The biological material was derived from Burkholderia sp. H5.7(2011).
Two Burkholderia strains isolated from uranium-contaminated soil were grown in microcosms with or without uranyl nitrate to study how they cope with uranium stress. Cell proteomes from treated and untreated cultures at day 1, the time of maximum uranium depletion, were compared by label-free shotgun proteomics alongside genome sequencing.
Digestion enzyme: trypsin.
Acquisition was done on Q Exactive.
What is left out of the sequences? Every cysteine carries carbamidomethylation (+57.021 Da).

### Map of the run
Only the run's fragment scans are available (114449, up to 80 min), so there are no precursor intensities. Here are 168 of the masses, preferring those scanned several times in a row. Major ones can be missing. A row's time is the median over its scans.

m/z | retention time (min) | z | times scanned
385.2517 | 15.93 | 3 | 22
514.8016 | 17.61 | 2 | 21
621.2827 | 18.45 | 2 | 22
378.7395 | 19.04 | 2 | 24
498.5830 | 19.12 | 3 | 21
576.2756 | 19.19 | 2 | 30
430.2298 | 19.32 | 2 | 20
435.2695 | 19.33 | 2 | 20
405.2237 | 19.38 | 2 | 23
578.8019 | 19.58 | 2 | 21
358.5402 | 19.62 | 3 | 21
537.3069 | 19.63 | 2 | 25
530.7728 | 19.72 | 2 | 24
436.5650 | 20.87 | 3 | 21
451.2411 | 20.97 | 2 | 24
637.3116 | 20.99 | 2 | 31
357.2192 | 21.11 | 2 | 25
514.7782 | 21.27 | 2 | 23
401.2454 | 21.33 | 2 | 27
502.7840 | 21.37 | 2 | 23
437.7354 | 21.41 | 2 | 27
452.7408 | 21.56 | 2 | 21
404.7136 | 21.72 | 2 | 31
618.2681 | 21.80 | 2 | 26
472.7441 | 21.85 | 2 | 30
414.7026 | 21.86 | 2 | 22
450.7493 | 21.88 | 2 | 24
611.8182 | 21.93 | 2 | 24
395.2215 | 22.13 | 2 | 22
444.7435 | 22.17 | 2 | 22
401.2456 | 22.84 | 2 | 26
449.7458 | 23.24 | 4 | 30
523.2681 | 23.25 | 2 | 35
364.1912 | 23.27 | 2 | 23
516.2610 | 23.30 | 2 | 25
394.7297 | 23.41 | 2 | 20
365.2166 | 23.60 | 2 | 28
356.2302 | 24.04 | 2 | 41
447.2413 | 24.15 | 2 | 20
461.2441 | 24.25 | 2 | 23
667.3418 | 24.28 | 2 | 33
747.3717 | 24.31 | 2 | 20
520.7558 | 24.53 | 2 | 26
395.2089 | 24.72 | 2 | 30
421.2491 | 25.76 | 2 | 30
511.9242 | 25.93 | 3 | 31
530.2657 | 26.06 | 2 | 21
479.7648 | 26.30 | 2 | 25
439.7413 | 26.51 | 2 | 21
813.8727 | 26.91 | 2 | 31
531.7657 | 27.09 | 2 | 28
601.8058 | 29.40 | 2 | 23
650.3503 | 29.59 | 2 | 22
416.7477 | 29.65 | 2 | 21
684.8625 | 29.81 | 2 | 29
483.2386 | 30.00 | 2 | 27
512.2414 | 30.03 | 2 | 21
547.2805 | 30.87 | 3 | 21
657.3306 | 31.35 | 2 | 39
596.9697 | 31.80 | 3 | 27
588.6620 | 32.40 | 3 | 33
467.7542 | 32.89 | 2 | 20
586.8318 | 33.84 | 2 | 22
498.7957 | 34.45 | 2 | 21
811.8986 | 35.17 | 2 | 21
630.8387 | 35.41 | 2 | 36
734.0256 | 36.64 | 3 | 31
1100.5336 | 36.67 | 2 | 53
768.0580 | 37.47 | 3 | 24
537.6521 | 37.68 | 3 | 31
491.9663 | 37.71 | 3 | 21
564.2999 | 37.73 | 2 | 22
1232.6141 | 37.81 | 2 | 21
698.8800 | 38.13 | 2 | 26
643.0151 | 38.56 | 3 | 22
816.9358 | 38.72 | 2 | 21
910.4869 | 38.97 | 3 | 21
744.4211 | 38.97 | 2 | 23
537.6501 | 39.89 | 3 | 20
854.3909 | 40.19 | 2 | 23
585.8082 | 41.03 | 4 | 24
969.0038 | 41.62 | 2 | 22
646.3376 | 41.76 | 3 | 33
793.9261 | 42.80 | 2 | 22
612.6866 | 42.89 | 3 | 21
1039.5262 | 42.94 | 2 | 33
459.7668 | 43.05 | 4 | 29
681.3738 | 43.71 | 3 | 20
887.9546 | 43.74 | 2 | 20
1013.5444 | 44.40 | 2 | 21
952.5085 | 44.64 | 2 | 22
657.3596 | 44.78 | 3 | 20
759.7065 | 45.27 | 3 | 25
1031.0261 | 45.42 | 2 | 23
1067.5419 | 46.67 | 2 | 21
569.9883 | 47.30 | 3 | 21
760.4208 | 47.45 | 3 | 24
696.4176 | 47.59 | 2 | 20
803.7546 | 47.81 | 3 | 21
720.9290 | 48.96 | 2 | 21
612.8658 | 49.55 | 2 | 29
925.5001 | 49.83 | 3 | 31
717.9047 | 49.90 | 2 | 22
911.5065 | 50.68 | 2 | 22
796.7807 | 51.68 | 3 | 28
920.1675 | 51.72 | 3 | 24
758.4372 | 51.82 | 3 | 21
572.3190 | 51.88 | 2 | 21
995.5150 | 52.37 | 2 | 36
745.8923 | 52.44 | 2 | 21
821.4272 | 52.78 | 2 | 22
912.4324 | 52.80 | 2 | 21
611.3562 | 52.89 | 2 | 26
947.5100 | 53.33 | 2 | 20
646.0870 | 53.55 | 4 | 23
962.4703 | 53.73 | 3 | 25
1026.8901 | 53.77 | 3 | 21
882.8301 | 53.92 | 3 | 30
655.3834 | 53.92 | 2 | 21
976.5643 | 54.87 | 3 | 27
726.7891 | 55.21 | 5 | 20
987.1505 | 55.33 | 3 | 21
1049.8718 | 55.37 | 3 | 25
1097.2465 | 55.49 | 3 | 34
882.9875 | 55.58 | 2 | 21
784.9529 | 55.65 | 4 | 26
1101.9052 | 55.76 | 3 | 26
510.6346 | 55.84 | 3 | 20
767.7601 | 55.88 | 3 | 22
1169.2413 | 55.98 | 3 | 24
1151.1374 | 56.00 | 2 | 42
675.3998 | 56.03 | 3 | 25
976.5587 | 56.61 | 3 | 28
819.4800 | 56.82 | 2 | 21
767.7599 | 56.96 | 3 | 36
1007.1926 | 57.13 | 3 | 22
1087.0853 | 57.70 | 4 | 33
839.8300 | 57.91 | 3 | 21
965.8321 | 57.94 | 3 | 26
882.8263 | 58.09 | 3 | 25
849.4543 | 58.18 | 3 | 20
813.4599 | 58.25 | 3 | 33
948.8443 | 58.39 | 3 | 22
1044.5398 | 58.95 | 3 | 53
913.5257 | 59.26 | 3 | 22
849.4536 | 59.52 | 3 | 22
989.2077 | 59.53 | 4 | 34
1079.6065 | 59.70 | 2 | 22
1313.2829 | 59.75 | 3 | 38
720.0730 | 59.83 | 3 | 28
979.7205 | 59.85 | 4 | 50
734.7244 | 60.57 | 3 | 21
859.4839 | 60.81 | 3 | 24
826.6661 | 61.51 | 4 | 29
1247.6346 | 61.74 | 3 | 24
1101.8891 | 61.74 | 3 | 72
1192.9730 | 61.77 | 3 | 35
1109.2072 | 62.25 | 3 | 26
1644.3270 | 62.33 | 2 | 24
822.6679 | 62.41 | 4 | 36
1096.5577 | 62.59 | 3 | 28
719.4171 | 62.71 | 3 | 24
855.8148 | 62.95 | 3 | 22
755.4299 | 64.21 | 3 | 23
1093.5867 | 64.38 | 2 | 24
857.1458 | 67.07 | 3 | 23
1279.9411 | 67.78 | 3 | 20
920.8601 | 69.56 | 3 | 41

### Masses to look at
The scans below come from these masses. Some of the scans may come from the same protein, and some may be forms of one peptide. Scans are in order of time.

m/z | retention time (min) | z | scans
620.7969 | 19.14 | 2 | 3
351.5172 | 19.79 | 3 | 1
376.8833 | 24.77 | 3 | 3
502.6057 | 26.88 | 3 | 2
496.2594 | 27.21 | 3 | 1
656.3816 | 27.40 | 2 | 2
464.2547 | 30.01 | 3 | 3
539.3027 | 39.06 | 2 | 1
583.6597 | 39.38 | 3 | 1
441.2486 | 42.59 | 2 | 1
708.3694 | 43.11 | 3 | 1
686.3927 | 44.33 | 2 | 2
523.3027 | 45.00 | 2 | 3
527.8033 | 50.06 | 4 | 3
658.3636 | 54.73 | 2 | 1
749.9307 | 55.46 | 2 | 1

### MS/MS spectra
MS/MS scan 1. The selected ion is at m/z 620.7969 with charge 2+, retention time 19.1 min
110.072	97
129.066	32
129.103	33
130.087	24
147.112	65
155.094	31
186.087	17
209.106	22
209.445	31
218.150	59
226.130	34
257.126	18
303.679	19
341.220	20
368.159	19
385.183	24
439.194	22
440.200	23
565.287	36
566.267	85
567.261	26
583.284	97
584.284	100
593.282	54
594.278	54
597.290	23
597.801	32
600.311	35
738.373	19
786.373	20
Assignments: no assignments
Matches: unidentified

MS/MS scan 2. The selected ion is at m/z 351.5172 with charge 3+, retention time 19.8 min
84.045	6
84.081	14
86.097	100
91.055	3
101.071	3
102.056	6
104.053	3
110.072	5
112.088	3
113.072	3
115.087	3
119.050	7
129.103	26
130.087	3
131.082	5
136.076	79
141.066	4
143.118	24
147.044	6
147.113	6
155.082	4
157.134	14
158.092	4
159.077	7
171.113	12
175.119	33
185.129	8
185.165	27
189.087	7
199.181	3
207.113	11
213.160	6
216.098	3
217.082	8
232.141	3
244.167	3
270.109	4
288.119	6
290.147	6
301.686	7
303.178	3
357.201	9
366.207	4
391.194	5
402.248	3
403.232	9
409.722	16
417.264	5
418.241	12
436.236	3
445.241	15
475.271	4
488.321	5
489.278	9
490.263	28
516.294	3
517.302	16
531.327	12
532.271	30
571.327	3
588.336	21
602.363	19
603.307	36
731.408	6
Assignments: 175.119: y1, 290.147: y2, 418.241: y3, 531.327: y4, 602.363: y5, 301.686: y5²⁺, 731.408: y6, 366.207: y6²⁺, 409.722: y7²⁺, 445.241: y8²⁺, 158.092: y1-NH3, 357.201: y6-H2O²⁺, 436.236: y8-H2O²⁺, 207.113: a2, 131.082: int(AS-CO), 141.066: int(AS-H2O), 157.134: int(AL-CO), 159.077: int(AS), 185.129: int(AL), 189.087: int(SE-CO), 217.082: int(SE), 270.109: int(ASE-H2O), 288.119: int(ASE), 84.045: imm E-H2O, 84.081: imm K-NH3, 86.097: imm L/I, 102.056: imm E, 112.088: imm R-NH3, 136.076: imm Y
Matches:
#1 YASEALKDR 99%

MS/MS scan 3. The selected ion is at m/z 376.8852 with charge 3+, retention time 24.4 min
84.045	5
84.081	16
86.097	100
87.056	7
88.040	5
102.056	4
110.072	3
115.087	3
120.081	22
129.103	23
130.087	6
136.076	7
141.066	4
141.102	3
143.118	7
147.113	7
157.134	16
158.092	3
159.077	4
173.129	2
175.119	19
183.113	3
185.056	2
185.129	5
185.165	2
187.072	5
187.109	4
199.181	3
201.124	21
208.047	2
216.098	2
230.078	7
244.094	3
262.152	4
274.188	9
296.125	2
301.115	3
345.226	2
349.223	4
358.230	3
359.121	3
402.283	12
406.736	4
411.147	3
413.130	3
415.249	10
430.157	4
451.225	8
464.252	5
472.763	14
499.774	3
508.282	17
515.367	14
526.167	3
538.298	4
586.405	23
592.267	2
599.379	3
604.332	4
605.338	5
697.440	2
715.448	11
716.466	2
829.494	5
Assignments: 175.119: y1, 274.188: y2, 402.283: y3, 515.367: y4, 586.405: y5, 715.448: y6, 358.230: y6²⁺, 829.494: y7, 415.249: y7²⁺, 472.763: y8²⁺, 508.282: y9²⁺, 185.129: b2, 158.092: y1-NH3, 697.440: y6-H2O, 349.223: y6-H2O²⁺, 406.736: y7-NH3²⁺, 464.252: y8-NH3²⁺, 157.134: a2, 159.077: int(AD-CO), 187.072: int(AD), 216.098: int(NE-CO), 230.078: int(DN), 244.094: int(NE), 301.115: int(ADN), 359.121: int(DNE), 430.157: int(ADNE), 84.045: imm E-H2O, 84.081: imm K-NH3, 86.097: imm L/I, 87.056: imm N, 88.040: imm D, 102.056: imm E
Matches:
#1 LADNEALKVR 99%

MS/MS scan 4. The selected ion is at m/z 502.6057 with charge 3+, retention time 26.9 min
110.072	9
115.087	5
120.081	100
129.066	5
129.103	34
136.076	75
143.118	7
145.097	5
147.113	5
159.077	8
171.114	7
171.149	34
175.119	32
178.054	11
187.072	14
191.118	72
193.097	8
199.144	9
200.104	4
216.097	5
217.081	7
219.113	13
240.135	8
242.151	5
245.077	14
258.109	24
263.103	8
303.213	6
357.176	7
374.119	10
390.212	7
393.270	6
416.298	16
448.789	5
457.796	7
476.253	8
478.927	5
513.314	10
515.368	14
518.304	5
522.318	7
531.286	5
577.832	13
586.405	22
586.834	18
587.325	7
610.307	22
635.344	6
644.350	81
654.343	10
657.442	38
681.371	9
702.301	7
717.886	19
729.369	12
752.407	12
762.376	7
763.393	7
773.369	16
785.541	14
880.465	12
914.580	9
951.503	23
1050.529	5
Assignments: 175.119: y1, 303.213: y2, 416.298: y3, 515.368: y4, 586.405: y5, 657.442: y6, 785.541: y7, 393.270: y7²⁺, 914.580: y8, 457.796: y8²⁺, 522.318: y9²⁺, 586.834: y10²⁺, 644.350: y11²⁺, 717.886: y12²⁺, 478.927: y12³⁺, 219.113: b2, 448.789: y8-H2O²⁺, 513.314: y9-H2O²⁺, 577.832: y10-H2O²⁺, 635.344: y11-H2O²⁺, 191.118: a2, 143.118: int(AV-CO), 171.114: int(AV), 217.081: int(DE-CO), 242.151: int(AAV), 245.077: int(DE), 263.103: int(FD), 374.119: int(DEE), 120.081: imm F
Matches:
#1 AFDEEEKAAVLKR 99%

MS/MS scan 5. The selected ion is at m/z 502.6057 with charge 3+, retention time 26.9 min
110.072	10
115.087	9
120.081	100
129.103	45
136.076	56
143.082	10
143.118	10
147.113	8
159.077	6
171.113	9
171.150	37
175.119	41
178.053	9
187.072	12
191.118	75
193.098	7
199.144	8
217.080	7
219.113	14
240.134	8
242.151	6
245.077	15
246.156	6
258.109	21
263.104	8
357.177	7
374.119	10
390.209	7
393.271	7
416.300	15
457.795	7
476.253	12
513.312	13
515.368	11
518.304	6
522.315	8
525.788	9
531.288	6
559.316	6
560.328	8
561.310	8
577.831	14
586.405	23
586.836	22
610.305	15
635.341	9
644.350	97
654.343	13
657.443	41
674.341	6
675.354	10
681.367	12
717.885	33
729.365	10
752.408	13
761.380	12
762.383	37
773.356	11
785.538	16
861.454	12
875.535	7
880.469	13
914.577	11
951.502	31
Same precursor as scan 4 and at about the same time. Recurring here: that scan's y7, y7²⁺, y8, y8²⁺, y9²⁺, y10²⁺, y11²⁺ and y12²⁺.
Assignments: 175.119: y1, 416.300: y3, 515.368: y4, 586.405: y5, 657.443: y6, 785.538: y7, 393.271: y7²⁺, 914.577: y8, 457.795: y8²⁺, 522.315: y9²⁺, 586.836: y10²⁺, 644.350: y11²⁺, 717.885: y12²⁺, 219.113: b2, 513.312: y9-H2O²⁺, 577.831: y10-H2O²⁺, 635.341: y11-H2O²⁺, 191.118: a2, 115.087: int(AA-CO), 143.082: int(AA), 143.118: int(AV-CO), 171.113: int(AV), 242.151: int(AAV), 245.077: int(DE), 263.104: int(FD), 374.119: int(DEE), 120.081: imm F
Matches:
#1 AFDEEEKAAVLKR 99%

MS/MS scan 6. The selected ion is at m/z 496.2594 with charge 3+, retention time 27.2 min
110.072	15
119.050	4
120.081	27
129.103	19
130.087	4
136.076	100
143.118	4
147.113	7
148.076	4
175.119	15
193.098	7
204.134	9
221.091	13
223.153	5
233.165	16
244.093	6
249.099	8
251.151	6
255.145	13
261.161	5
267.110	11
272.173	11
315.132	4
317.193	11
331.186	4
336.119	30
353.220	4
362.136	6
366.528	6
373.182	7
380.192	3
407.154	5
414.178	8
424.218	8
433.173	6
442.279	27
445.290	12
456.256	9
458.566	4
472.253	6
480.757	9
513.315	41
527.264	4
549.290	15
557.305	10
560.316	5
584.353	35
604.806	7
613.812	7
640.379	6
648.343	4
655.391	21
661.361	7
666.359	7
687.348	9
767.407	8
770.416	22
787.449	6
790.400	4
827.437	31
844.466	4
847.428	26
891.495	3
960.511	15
Assignments: no assignments
Matches: not identified

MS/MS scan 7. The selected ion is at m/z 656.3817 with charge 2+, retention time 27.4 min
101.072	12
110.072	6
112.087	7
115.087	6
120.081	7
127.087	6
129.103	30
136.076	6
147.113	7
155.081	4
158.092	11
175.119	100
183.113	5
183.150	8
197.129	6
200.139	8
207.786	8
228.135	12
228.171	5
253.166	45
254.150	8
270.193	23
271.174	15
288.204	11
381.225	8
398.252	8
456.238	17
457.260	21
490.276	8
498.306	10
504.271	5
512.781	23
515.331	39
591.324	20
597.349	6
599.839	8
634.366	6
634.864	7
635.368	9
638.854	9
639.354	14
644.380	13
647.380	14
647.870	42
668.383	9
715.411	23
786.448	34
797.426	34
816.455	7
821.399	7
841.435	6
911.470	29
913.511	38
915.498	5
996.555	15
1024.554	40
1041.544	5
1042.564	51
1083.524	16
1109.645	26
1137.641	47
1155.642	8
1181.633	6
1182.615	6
Assignments: 175.119: y1, 288.204: y2, 515.331: y4, 644.380: y5, 715.411: y6, 786.448: y7, 1042.564: y9, 599.839: y10²⁺, 270.193: b2, 398.252: b3, 597.349: b5, 668.383: b6, 797.426: b7, 911.470: b8, 456.238: b8²⁺, 1024.554: b9, 512.781: b9²⁺, 1137.641: b10, 158.092: y1-NH3, 271.174: y2-NH3, 498.306: y4-NH3, 1181.633: y10-NH3, 591.324: y10-NH3²⁺, 253.166: b2-NH3, 381.225: b3-NH3, 504.271: b9-NH3²⁺, 996.555: a9, 1109.645: a10, 647.380: precursor-H2O²⁺, 647.870: precursor-NH3²⁺, 200.139: int(NL-CO), 228.135: int(NL), 101.072: imm Q, 112.087: imm R-NH3
Matches:
#1 LRQQAAENLLR 99%

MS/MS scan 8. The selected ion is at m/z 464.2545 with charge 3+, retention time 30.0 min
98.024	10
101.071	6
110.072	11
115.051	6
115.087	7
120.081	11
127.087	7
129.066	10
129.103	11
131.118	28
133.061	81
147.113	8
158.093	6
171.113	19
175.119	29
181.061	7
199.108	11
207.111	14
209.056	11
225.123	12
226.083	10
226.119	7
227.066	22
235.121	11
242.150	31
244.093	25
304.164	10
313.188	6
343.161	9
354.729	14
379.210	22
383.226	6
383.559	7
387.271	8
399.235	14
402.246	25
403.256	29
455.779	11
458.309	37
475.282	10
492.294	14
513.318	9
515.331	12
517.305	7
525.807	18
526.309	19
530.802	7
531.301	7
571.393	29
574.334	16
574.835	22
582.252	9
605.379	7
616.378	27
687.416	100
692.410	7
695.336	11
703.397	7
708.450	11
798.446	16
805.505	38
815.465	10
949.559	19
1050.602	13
Assignments: 175.119: y1, 387.271: y3, 458.309: y4, 571.393: y5, 708.450: y6, 354.729: y6²⁺, 805.505: y7, 403.256: y7²⁺, 949.559: y9, 475.282: y9²⁺, 1050.602: y10, 525.807: y10²⁺, 574.334: y11²⁺, 383.226: y11³⁺, 244.093: b2, 158.093: y1-NH3, 226.083: b2-H2O, 227.066: b2-NH3, 343.161: int(PTGS), 101.071: imm Q, 110.072: imm H, 383.559: y11³⁺ M+1, 526.309: y10²⁺ M+1, 574.835: y11²⁺ M+1
Matches:
#1 DQPTGSPHIALVR 99%

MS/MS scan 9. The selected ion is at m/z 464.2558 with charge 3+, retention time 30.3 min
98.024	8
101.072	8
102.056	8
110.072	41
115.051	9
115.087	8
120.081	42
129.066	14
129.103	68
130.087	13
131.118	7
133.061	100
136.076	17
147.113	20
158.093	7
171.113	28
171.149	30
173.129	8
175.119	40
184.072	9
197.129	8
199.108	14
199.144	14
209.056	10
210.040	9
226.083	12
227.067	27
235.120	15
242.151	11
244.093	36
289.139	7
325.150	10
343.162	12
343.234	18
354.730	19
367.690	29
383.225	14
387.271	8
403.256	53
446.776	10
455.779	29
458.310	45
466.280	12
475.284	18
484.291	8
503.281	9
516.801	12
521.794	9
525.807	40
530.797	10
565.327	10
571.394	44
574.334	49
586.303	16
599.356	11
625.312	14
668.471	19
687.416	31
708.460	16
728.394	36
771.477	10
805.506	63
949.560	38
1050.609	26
Same precursor as scan 8 and at about the same time. The peaks in common include scan 8's y7, y7²⁺, y9, y9²⁺, y10, y10²⁺, y11²⁺ and y11³⁺.
Assignments: 175.119: y1, 387.271: y3, 458.310: y4, 571.394: y5, 708.460: y6, 354.730: y6²⁺, 805.506: y7, 403.256: y7²⁺, 446.776: y8²⁺, 949.560: y9, 475.284: y9²⁺, 1050.609: y10, 525.807: y10²⁺, 574.334: y11²⁺, 383.225: y11³⁺, 244.093: b2, 158.093: y1-NH3, 466.280: y9-H2O²⁺, 516.801: y10-H2O²⁺, 565.327: y11-H2O²⁺, 226.083: b2-H2O, 227.067: b2-NH3, 171.113: int(PT-CO), 199.108: int(PT), 235.120: int(PH), 343.162: int(PTGS), 101.072: imm Q, 110.072: imm H
Matches:
#1 DQPTGSPHIALVR 99%

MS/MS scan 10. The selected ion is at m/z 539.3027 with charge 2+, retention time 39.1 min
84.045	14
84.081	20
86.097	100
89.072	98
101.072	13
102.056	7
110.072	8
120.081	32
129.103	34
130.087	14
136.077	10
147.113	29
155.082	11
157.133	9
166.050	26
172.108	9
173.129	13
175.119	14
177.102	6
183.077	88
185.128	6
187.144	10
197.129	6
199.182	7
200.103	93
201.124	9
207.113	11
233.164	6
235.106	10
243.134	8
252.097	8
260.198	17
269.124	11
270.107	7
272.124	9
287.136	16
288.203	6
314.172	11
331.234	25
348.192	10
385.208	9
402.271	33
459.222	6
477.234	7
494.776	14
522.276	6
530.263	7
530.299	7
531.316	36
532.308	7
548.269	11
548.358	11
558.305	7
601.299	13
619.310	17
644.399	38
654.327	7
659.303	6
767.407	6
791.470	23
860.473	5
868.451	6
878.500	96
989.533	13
Assignments: 147.113: y1, 260.198: y2, 331.234: y3, 402.271: y4, 531.316: y5, 644.399: y6, 791.470: y7, 878.500: y8, 200.103: b2, 287.136: b3, 129.103: y1-H2O, 130.087: y1-NH3, 989.533: y9-NH3, 494.776: y9-H2O²⁺, 183.077: b2-NH3, 269.124: b3-H2O, 270.107: b3-NH3, 530.263: b5-NH3, 659.303: b6-NH3, 172.108: a2, 530.299: precursor-H2O²⁺, 157.133: int(AL-CO), 185.128: int(AL), 207.113: int(SF-CO), 235.106: int(SF), 243.134: int(LE), 272.124: int(EAA), 314.172: int(LEA), 348.192: int(SFL), 385.208: int(LEAA), 477.234: int(SFLE), 84.045: imm E-H2O, 84.081: imm K-NH3, 86.097: imm L/I, 101.072: imm Q, 102.056: imm E, 120.081: imm F
Matches:
#1 AQSFLEAALK 99%

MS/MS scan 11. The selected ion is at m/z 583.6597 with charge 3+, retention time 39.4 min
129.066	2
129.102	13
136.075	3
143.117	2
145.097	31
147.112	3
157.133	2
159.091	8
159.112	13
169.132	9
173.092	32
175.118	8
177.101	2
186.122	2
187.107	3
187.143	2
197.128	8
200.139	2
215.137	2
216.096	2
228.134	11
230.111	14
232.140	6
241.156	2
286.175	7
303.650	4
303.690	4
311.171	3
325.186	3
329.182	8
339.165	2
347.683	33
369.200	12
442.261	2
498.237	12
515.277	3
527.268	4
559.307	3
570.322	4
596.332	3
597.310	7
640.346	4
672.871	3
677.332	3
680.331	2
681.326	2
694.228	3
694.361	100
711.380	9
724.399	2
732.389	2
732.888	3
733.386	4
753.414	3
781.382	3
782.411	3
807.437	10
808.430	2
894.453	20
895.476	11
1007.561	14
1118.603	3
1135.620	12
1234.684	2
Assignments: 175.118: y1, 232.140: y2, 369.200: y3, 498.237: y4, 597.310: y5, 694.361: y6, 347.683: y6²⁺, 807.437: y7, 1007.561: y9, 1135.620: y10, 1234.684: y11, 732.389: y13²⁺, 173.092: b2, 286.175: b3, 515.277: b5, 677.332: y6-NH3, 1118.603: y10-NH3, 559.307: y10-H2O²⁺, 672.871: y12-H2O²⁺, 596.332: b6-H2O, 724.399: b7-H2O, 145.097: a2, 169.132: int(PV-CO), 187.143: int(LT-CO), 197.128: int(PV), 200.139: int(QV-CO), 215.137: int(LT), 228.134: int(QV), 230.111: int(TQ), 311.171: int(TQV-H2O), 329.182: int(TQV), 442.261: int(LTQV), 732.888: y13²⁺ M+1, 733.386: y13²⁺ M+2
Matches:
#1 TALTQVQLSIPVEHGR 99%

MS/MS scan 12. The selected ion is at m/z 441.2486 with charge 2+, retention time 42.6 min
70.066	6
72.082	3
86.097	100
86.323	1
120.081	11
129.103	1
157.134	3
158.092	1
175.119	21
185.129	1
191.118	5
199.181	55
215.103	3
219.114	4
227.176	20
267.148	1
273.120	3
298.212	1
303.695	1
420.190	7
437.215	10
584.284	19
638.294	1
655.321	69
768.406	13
Assignments: 175.119: y1, 437.215: y3, 584.284: y4, 655.321: y5, 768.406: y6, 227.176: b2, 298.212: b3, 158.092: y1-NH3, 273.120: y2-NH3, 420.190: y3-NH3, 638.294: y5-NH3, 199.181: a2, 157.134: int(LA-CO), 185.129: int(LA), 191.118: int(AF-CO), 219.114: int(AF), 86.097: imm L/I, 120.081: imm F
Matches:
#1 LLAFFDR 99%

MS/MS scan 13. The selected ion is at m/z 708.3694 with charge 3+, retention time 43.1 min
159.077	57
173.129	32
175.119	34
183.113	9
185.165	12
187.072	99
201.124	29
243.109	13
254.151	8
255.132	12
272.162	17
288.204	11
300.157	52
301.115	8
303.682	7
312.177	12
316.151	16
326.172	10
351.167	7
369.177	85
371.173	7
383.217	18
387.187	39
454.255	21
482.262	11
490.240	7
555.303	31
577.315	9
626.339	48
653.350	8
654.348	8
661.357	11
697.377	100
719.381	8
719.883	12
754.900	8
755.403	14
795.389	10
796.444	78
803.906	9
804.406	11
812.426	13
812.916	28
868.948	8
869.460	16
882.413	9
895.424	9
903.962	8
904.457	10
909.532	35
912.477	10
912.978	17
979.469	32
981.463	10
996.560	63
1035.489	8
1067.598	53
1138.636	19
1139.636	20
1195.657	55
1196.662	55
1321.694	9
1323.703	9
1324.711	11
Assignments: 175.119: y1, 312.177: y2, 383.217: y3, 454.255: y4, 555.303: y5, 626.339: y6, 697.377: y7, 796.444: y8, 909.532: y9, 996.560: y10, 1067.598: y11, 1138.636: y12, 1195.657: y13, 1323.703: y14, 719.381: y15²⁺, 754.900: y16²⁺, 812.426: y17²⁺, 868.948: y18²⁺, 912.477: y19²⁺, 187.072: b2, 300.157: b3, 387.187: b4, 653.350: y14-H2O²⁺, 803.906: y17-NH3²⁺, 903.962: y19-NH3²⁺, 369.177: b4-H2O, 482.262: b5-H2O, 159.077: a2, 272.162: a3, 173.129: int(LS-CO), 183.113: int(LS-H2O), 201.124: int(LS), 243.109: int(NQ), 301.115: int(DAN), 316.151: int(SID), 719.883: y15²⁺ M+1, 804.406: y17-NH3²⁺ M+1, 904.457: y19-NH3²⁺ M+1, 912.978: y19²⁺ M+1, 1139.636: y12 M+1, 1196.662: y13 M+1, 1324.711: y14 M+1
Matches:
#1 DALSIDANQGAASLVAATAAHR 99%

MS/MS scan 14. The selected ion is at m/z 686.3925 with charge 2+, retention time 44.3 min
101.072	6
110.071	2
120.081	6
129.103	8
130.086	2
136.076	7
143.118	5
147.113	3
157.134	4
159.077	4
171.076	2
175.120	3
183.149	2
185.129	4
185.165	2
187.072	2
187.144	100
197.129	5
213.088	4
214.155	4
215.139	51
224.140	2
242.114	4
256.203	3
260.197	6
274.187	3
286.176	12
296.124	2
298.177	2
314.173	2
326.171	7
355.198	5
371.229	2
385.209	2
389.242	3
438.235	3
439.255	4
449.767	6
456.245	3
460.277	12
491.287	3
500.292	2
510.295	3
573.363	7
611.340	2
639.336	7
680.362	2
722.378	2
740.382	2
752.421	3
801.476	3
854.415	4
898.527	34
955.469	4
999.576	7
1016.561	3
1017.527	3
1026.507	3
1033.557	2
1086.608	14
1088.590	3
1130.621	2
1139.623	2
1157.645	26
Assignments: 147.113: y1, 260.197: y2, 389.242: y3, 460.277: y4, 573.363: y5, 801.476: y7, 898.527: y8, 449.767: y8²⁺, 999.576: y9, 500.292: y9²⁺, 1086.608: y10, 1157.645: y11, 215.139: b2, 286.176: b3, 129.103: y1-H2O, 130.086: y1-NH3, 371.229: y3-H2O, 491.287: y9-H2O²⁺, 197.129: b2-H2O, 355.198: b4-H2O, 456.245: b5-H2O, 187.144: a2, 157.134: int(LA-CO), 159.077: int(AS), 185.129: int(LA), 213.088: int(PD), 314.173: int(IAE), 326.171: int(PDI), 439.255: int(PDII), 510.295: int(PDIIA), 639.336: int(PDIIAE)
Matches:
#1 TLASTPDIIAELK 99%

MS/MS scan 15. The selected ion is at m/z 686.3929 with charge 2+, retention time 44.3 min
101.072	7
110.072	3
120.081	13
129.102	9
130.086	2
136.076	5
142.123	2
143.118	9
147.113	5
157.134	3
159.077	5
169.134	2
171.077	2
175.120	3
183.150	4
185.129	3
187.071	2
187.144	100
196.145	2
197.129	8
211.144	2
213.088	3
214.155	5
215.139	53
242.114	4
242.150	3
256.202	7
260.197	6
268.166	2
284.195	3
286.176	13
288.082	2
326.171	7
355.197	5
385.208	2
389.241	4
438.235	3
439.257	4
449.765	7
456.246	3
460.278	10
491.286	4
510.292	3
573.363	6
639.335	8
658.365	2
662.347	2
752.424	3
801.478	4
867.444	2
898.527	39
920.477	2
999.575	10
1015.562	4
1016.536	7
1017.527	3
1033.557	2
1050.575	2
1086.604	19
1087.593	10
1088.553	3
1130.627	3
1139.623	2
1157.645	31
Same precursor as scan 14 and at about the same time. The peaks in common include scan 14's y4, y5, y7, y8, y8²⁺, y9, y10 and y11.
Assignments: 147.113: y1, 260.197: y2, 389.241: y3, 460.278: y4, 573.363: y5, 801.478: y7, 898.527: y8, 449.765: y8²⁺, 999.575: y9, 1086.604: y10, 1157.645: y11, 215.139: b2, 286.176: b3, 129.102: y1-H2O, 130.086: y1-NH3, 491.286: y9-H2O²⁺, 1139.623: y11-H2O, 197.129: b2-H2O, 268.166: b3-H2O, 355.197: b4-H2O, 456.246: b5-H2O, 187.144: a2, 157.134: int(LA-CO), 159.077: int(AS), 185.129: int(LA), 213.088: int(PD), 326.171: int(PDI), 439.257: int(PDII), 510.292: int(PDIIA), 639.335: int(PDIIAE)
Matches:
#1 TLASTPDIIAELK 99%

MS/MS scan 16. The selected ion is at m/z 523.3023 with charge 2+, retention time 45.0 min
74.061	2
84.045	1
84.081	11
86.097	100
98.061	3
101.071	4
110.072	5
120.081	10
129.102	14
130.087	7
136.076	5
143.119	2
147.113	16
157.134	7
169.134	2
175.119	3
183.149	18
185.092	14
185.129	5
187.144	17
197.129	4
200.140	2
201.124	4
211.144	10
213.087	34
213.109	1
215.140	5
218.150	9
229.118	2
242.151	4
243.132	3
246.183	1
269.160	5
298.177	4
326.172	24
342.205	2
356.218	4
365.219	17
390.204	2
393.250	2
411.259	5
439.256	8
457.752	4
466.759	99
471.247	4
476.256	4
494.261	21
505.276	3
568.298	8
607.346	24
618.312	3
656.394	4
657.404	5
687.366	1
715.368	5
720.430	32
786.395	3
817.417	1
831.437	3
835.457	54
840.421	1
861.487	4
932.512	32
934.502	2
Assignments: 147.113: y1, 218.150: y2, 365.219: y3, 494.261: y4, 607.346: y5, 720.430: y6, 835.457: y7, 932.512: y8, 466.759: y8²⁺, 211.144: b2, 326.172: b3, 439.256: b4, 129.102: y1-H2O, 130.087: y1-NH3, 200.140: y2-H2O, 201.124: y2-NH3, 476.256: y4-H2O, 457.752: y8-H2O²⁺, 183.149: a2, 298.177: a3, 411.259: a4, 185.092: int(PD-CO), 213.087: int(PD), 215.140: int(IE-CO), 229.118: int(DL), 243.132: int(IE), 342.205: int(DLI), 356.218: int(LIE), 390.204: int(IEF), 471.247: int(DLIE), 568.298: int(PDLIE), 715.368: int(PDLIEF), 84.045: imm E-H2O, 84.081: imm K-NH3, 86.097: imm L/I, 120.081: imm F
Matches:
#1 LPDLIEFAK 99%

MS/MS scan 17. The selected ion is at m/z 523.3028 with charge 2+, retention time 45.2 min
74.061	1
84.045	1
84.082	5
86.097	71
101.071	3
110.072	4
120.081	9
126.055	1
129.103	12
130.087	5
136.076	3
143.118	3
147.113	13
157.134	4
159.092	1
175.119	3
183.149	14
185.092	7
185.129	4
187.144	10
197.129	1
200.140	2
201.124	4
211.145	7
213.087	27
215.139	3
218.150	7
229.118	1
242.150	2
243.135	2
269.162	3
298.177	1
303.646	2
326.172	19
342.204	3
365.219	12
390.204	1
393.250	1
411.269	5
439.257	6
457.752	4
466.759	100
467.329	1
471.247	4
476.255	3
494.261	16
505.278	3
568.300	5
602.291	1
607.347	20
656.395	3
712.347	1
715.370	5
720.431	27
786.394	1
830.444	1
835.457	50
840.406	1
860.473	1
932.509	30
The same precursor as scan 16 and at about the same time. Shared peaks include scan 16's y2, y3, y4, y5, y6, y7, y8 and y8²⁺.
Assignments: 147.113: y1, 218.150: y2, 365.219: y3, 494.261: y4, 607.347: y5, 720.431: y6, 835.457: y7, 932.509: y8, 466.759: y8²⁺, 211.145: b2, 326.172: b3, 439.257: b4, 129.103: y1-H2O, 130.087: y1-NH3, 200.140: y2-H2O, 201.124: y2-NH3, 476.255: y4-H2O, 457.752: y8-H2O²⁺, 183.149: a2, 298.177: a3, 185.092: int(PD-CO), 213.087: int(PD), 215.139: int(IE-CO), 229.118: int(DL), 243.135: int(IE), 342.204: int(DLI), 390.204: int(IEF), 471.247: int(DLIE), 568.300: int(PDLIE), 715.370: int(PDLIEF), 84.045: imm E-H2O, 84.082: imm K-NH3, 86.097: imm L/I, 120.081: imm F
Matches:
#1 LPDLIEFAK 99%

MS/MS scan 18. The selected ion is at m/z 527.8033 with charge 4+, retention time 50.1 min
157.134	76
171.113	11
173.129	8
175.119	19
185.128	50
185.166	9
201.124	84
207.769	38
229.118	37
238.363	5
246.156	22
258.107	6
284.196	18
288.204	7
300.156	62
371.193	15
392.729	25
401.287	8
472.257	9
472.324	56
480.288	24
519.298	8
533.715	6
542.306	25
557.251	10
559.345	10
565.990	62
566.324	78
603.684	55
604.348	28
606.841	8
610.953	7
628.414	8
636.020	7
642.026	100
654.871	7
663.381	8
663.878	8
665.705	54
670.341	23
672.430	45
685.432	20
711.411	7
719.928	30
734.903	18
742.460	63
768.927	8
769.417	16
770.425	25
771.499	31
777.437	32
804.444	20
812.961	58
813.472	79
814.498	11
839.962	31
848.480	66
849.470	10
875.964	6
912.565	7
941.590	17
Assignments: 175.119: y1, 246.156: y2, 392.729: y6²⁺, 606.841: y10²⁺, 663.381: y11²⁺, 719.928: y12²⁺, 480.288: y12³⁺, 777.437: y13²⁺, 812.961: y14²⁺, 542.306: y14³⁺, 848.480: y15²⁺, 565.990: y15³⁺, 603.684: y16³⁺, 642.026: y17³⁺, 665.705: y18³⁺, 185.128: b2, 300.156: b3, 670.341: b7, 654.871: y11-NH3²⁺, 711.411: y12-NH3²⁺, 768.927: y13-NH3²⁺, 804.444: y14-NH3²⁺, 839.962: y15-NH3²⁺, 157.134: a2, 173.129: int(SL-CO), 201.124: int(SL), 229.118: int(DL), 258.107: int(AAD), 371.193: int(ADLA), 566.324: y15³⁺ M+1, 663.878: y11²⁺ M+1
Matches:
#1 LADLAADLLVSLERRPEAR 99%
Probably co-isolated: LGLVLAELVK [z=2] - 171.113: b2, 284.196: b3, 559.345: y5, 672.430: y6, 771.499: y7

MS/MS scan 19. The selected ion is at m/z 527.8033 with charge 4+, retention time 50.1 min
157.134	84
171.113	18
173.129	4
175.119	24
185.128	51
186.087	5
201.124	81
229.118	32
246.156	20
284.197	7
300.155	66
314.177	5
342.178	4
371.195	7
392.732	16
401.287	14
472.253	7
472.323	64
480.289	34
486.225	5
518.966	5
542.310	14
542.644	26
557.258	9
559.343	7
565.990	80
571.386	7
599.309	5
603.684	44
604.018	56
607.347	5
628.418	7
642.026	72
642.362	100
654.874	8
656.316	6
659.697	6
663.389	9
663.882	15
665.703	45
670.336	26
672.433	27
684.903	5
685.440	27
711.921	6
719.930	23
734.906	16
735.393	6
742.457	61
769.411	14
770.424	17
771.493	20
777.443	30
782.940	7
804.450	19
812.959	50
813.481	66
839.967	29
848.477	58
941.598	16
The same precursor as scan 18 and at about the same time. The peaks in common include scan 18's y13²⁺, y14²⁺, y14³⁺, y15²⁺, y15³⁺, y16³⁺, y17³⁺ and y18³⁺.
Assignments: 175.119: y1, 246.156: y2, 472.253: y4, 392.732: y6²⁺, 663.389: y11²⁺, 719.930: y12²⁺, 480.289: y12³⁺, 777.443: y13²⁺, 812.959: y14²⁺, 542.310: y14³⁺, 848.477: y15²⁺, 565.990: y15³⁺, 603.684: y16³⁺, 642.026: y17³⁺, 665.703: y18³⁺, 185.128: b2, 300.155: b3, 670.336: b7, 654.874: y11-NH3²⁺, 804.450: y14-NH3²⁺, 839.967: y15-NH3²⁺, 157.134: a2, 173.129: int(SL-CO), 201.124: int(SL), 229.118: int(DL), 371.195: int(ADLA), 542.644: y14³⁺ M+1, 604.018: y16³⁺ M+1, 642.362: y17³⁺ M+1
Matches:
#1 LADLAADLLVSLERRPEAR 99%
Probably co-isolated: LGLVLAELVK [z=2] - 171.113: b2, 284.197: b3, 559.343: y5, 672.433: y6, 941.598: y9

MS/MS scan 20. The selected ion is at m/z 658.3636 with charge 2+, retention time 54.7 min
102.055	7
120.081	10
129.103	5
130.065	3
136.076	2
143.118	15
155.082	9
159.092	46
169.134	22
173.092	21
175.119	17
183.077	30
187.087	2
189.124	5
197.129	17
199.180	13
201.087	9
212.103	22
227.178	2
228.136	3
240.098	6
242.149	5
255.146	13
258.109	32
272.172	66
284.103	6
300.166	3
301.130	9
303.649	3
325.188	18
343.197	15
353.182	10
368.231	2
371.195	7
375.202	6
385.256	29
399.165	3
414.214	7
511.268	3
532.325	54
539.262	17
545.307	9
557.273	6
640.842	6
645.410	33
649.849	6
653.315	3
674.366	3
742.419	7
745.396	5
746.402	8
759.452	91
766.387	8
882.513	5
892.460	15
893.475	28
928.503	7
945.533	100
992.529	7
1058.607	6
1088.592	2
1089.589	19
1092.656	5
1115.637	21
Assignments: 175.119: y1, 272.172: y2, 385.256: y3, 532.325: y4, 645.410: y5, 759.452: y6, 945.533: y7, 1058.607: y8, 1115.637: y9, 201.087: b2, 258.109: b3, 371.195: b4, 557.273: b5, 255.146: y2-NH3, 368.231: y3-NH3, 742.419: y6-NH3, 928.503: y7-NH3, 183.077: b2-H2O, 240.098: b3-H2O, 353.182: b4-H2O, 539.262: b5-H2O, 766.387: b7-H2O, 102.055: a1, 173.092: a2, 343.197: a4, 649.849: precursor-NH3²⁺, 228.136: int(NL), 242.149: int(AGL), 301.130: int(WN), 375.202: int(NLF), 414.214: int(LWN), 120.081: imm F, 159.092: imm W
Matches:
#1 EAGLWNLFLPR 99%

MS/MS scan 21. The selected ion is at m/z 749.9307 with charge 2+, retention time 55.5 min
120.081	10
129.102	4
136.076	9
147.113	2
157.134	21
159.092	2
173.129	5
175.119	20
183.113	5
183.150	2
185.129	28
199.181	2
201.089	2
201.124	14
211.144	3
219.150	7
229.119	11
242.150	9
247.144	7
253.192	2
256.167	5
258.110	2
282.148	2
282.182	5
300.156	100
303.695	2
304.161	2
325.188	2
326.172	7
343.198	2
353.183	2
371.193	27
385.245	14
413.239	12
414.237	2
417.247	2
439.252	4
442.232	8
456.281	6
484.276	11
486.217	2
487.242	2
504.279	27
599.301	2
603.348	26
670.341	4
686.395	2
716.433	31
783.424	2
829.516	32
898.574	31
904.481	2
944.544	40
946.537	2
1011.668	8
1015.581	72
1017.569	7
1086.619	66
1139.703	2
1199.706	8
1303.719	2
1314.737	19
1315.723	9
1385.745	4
Relative to scan 18, the neutral mass is about 609.34 Da lighter. Recurring here: that scan's b2, b3, b7 and y1.
Assignments: 175.119: y1, 304.161: y2, 417.247: y3, 504.279: y4, 603.348: y5, 716.433: y6, 829.516: y7, 944.544: y8, 1015.581: y9, 1086.619: y10, 1199.706: y11, 1314.737: y12, 185.129: b2, 300.156: b3, 413.239: b4, 484.276: b5, 670.341: b7, 783.424: b8, 282.148: b3-H2O, 157.134: a2, 385.245: a4, 456.281: a5, 173.129: int(SL-CO), 183.113: int(SL-H2O), 201.124: int(SL), 229.119: int(DL), 256.167: int(LAA), 258.110: int(AAD), 371.193: int(ADLA)
Matches:
#1 LADLAADLLVSLER 99%

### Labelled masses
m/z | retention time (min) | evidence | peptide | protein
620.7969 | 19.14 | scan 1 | unknown | -
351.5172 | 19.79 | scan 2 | YASEALKDR | Acyl-CoA dehydrogenase (A0AAU8UR77)
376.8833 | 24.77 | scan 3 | LADNEALKVR | a variant or close relative of Heme biosynthesis protein HemY (A0A125EAH8)
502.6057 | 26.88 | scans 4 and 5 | AFDEEEKAAVLKR | a variant or close relative of ribB
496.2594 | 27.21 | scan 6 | unknown | -
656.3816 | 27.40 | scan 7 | LRQQAAENLLR | Heme biosynthesis protein HemY (A0A125EAH8)
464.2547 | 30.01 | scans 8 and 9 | DQPTGSPHIALVR | ribB
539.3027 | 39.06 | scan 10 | AQSFLEAALK | a variant or close relative of Heme biosynthesis protein HemY (A0A125EAH8)
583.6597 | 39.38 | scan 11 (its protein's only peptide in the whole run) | TALTQVQLSIPVEHGR | Uncharacterized conserved protein (A0AAE8NM86) (rests on one peptide)
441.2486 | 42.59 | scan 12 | LLAFFDR | Acyl-CoA dehydrogenase (A0AAU8UR77)
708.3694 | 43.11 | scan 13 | DALSIDANQGAASLVAATAAHR | Heme biosynthesis protein HemY (A0A125EAH8)
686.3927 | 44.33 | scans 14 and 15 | TLASTPDIIAELK | ribB
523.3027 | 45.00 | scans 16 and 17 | LPDLIEFAK | ribB
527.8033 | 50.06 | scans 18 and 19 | LADLAADLLVSLERRPEAR | Heme biosynthesis protein HemY (A0A125EAH8)
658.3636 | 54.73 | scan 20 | EAGLWNLFLPR | Acyl-CoA dehydrogenase (A0AAU8UR77)
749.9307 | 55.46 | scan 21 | LADLAADLLVSLER | Heme biosynthesis protein HemY (A0A125EAH8)

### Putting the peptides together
- Scans 2, 12 and 20: 3 peptides of Acyl-CoA dehydrogenase (WK67_01455, A0AAU8UR77, Burkholderia ubonensis). These scans cover residues 16-22, 60-70 and 116-124 of its 420 residues.
- Scans 3, 7, 10, 13, 18, 19 and 21: 6 peptides of Heme biosynthesis protein HemY (WL29_03900, A0A125EAH8, Burkholderia ubonensis) or of its close relatives.
- Scans 4, 5, 8, 9, 14, 15, 16 and 17: 4 peptides of 3,4-dihydroxy-2-butanone 4-phosphate synthase (ribB, A0A1R1J461, Burkholderia ubonensis) or of its close relatives.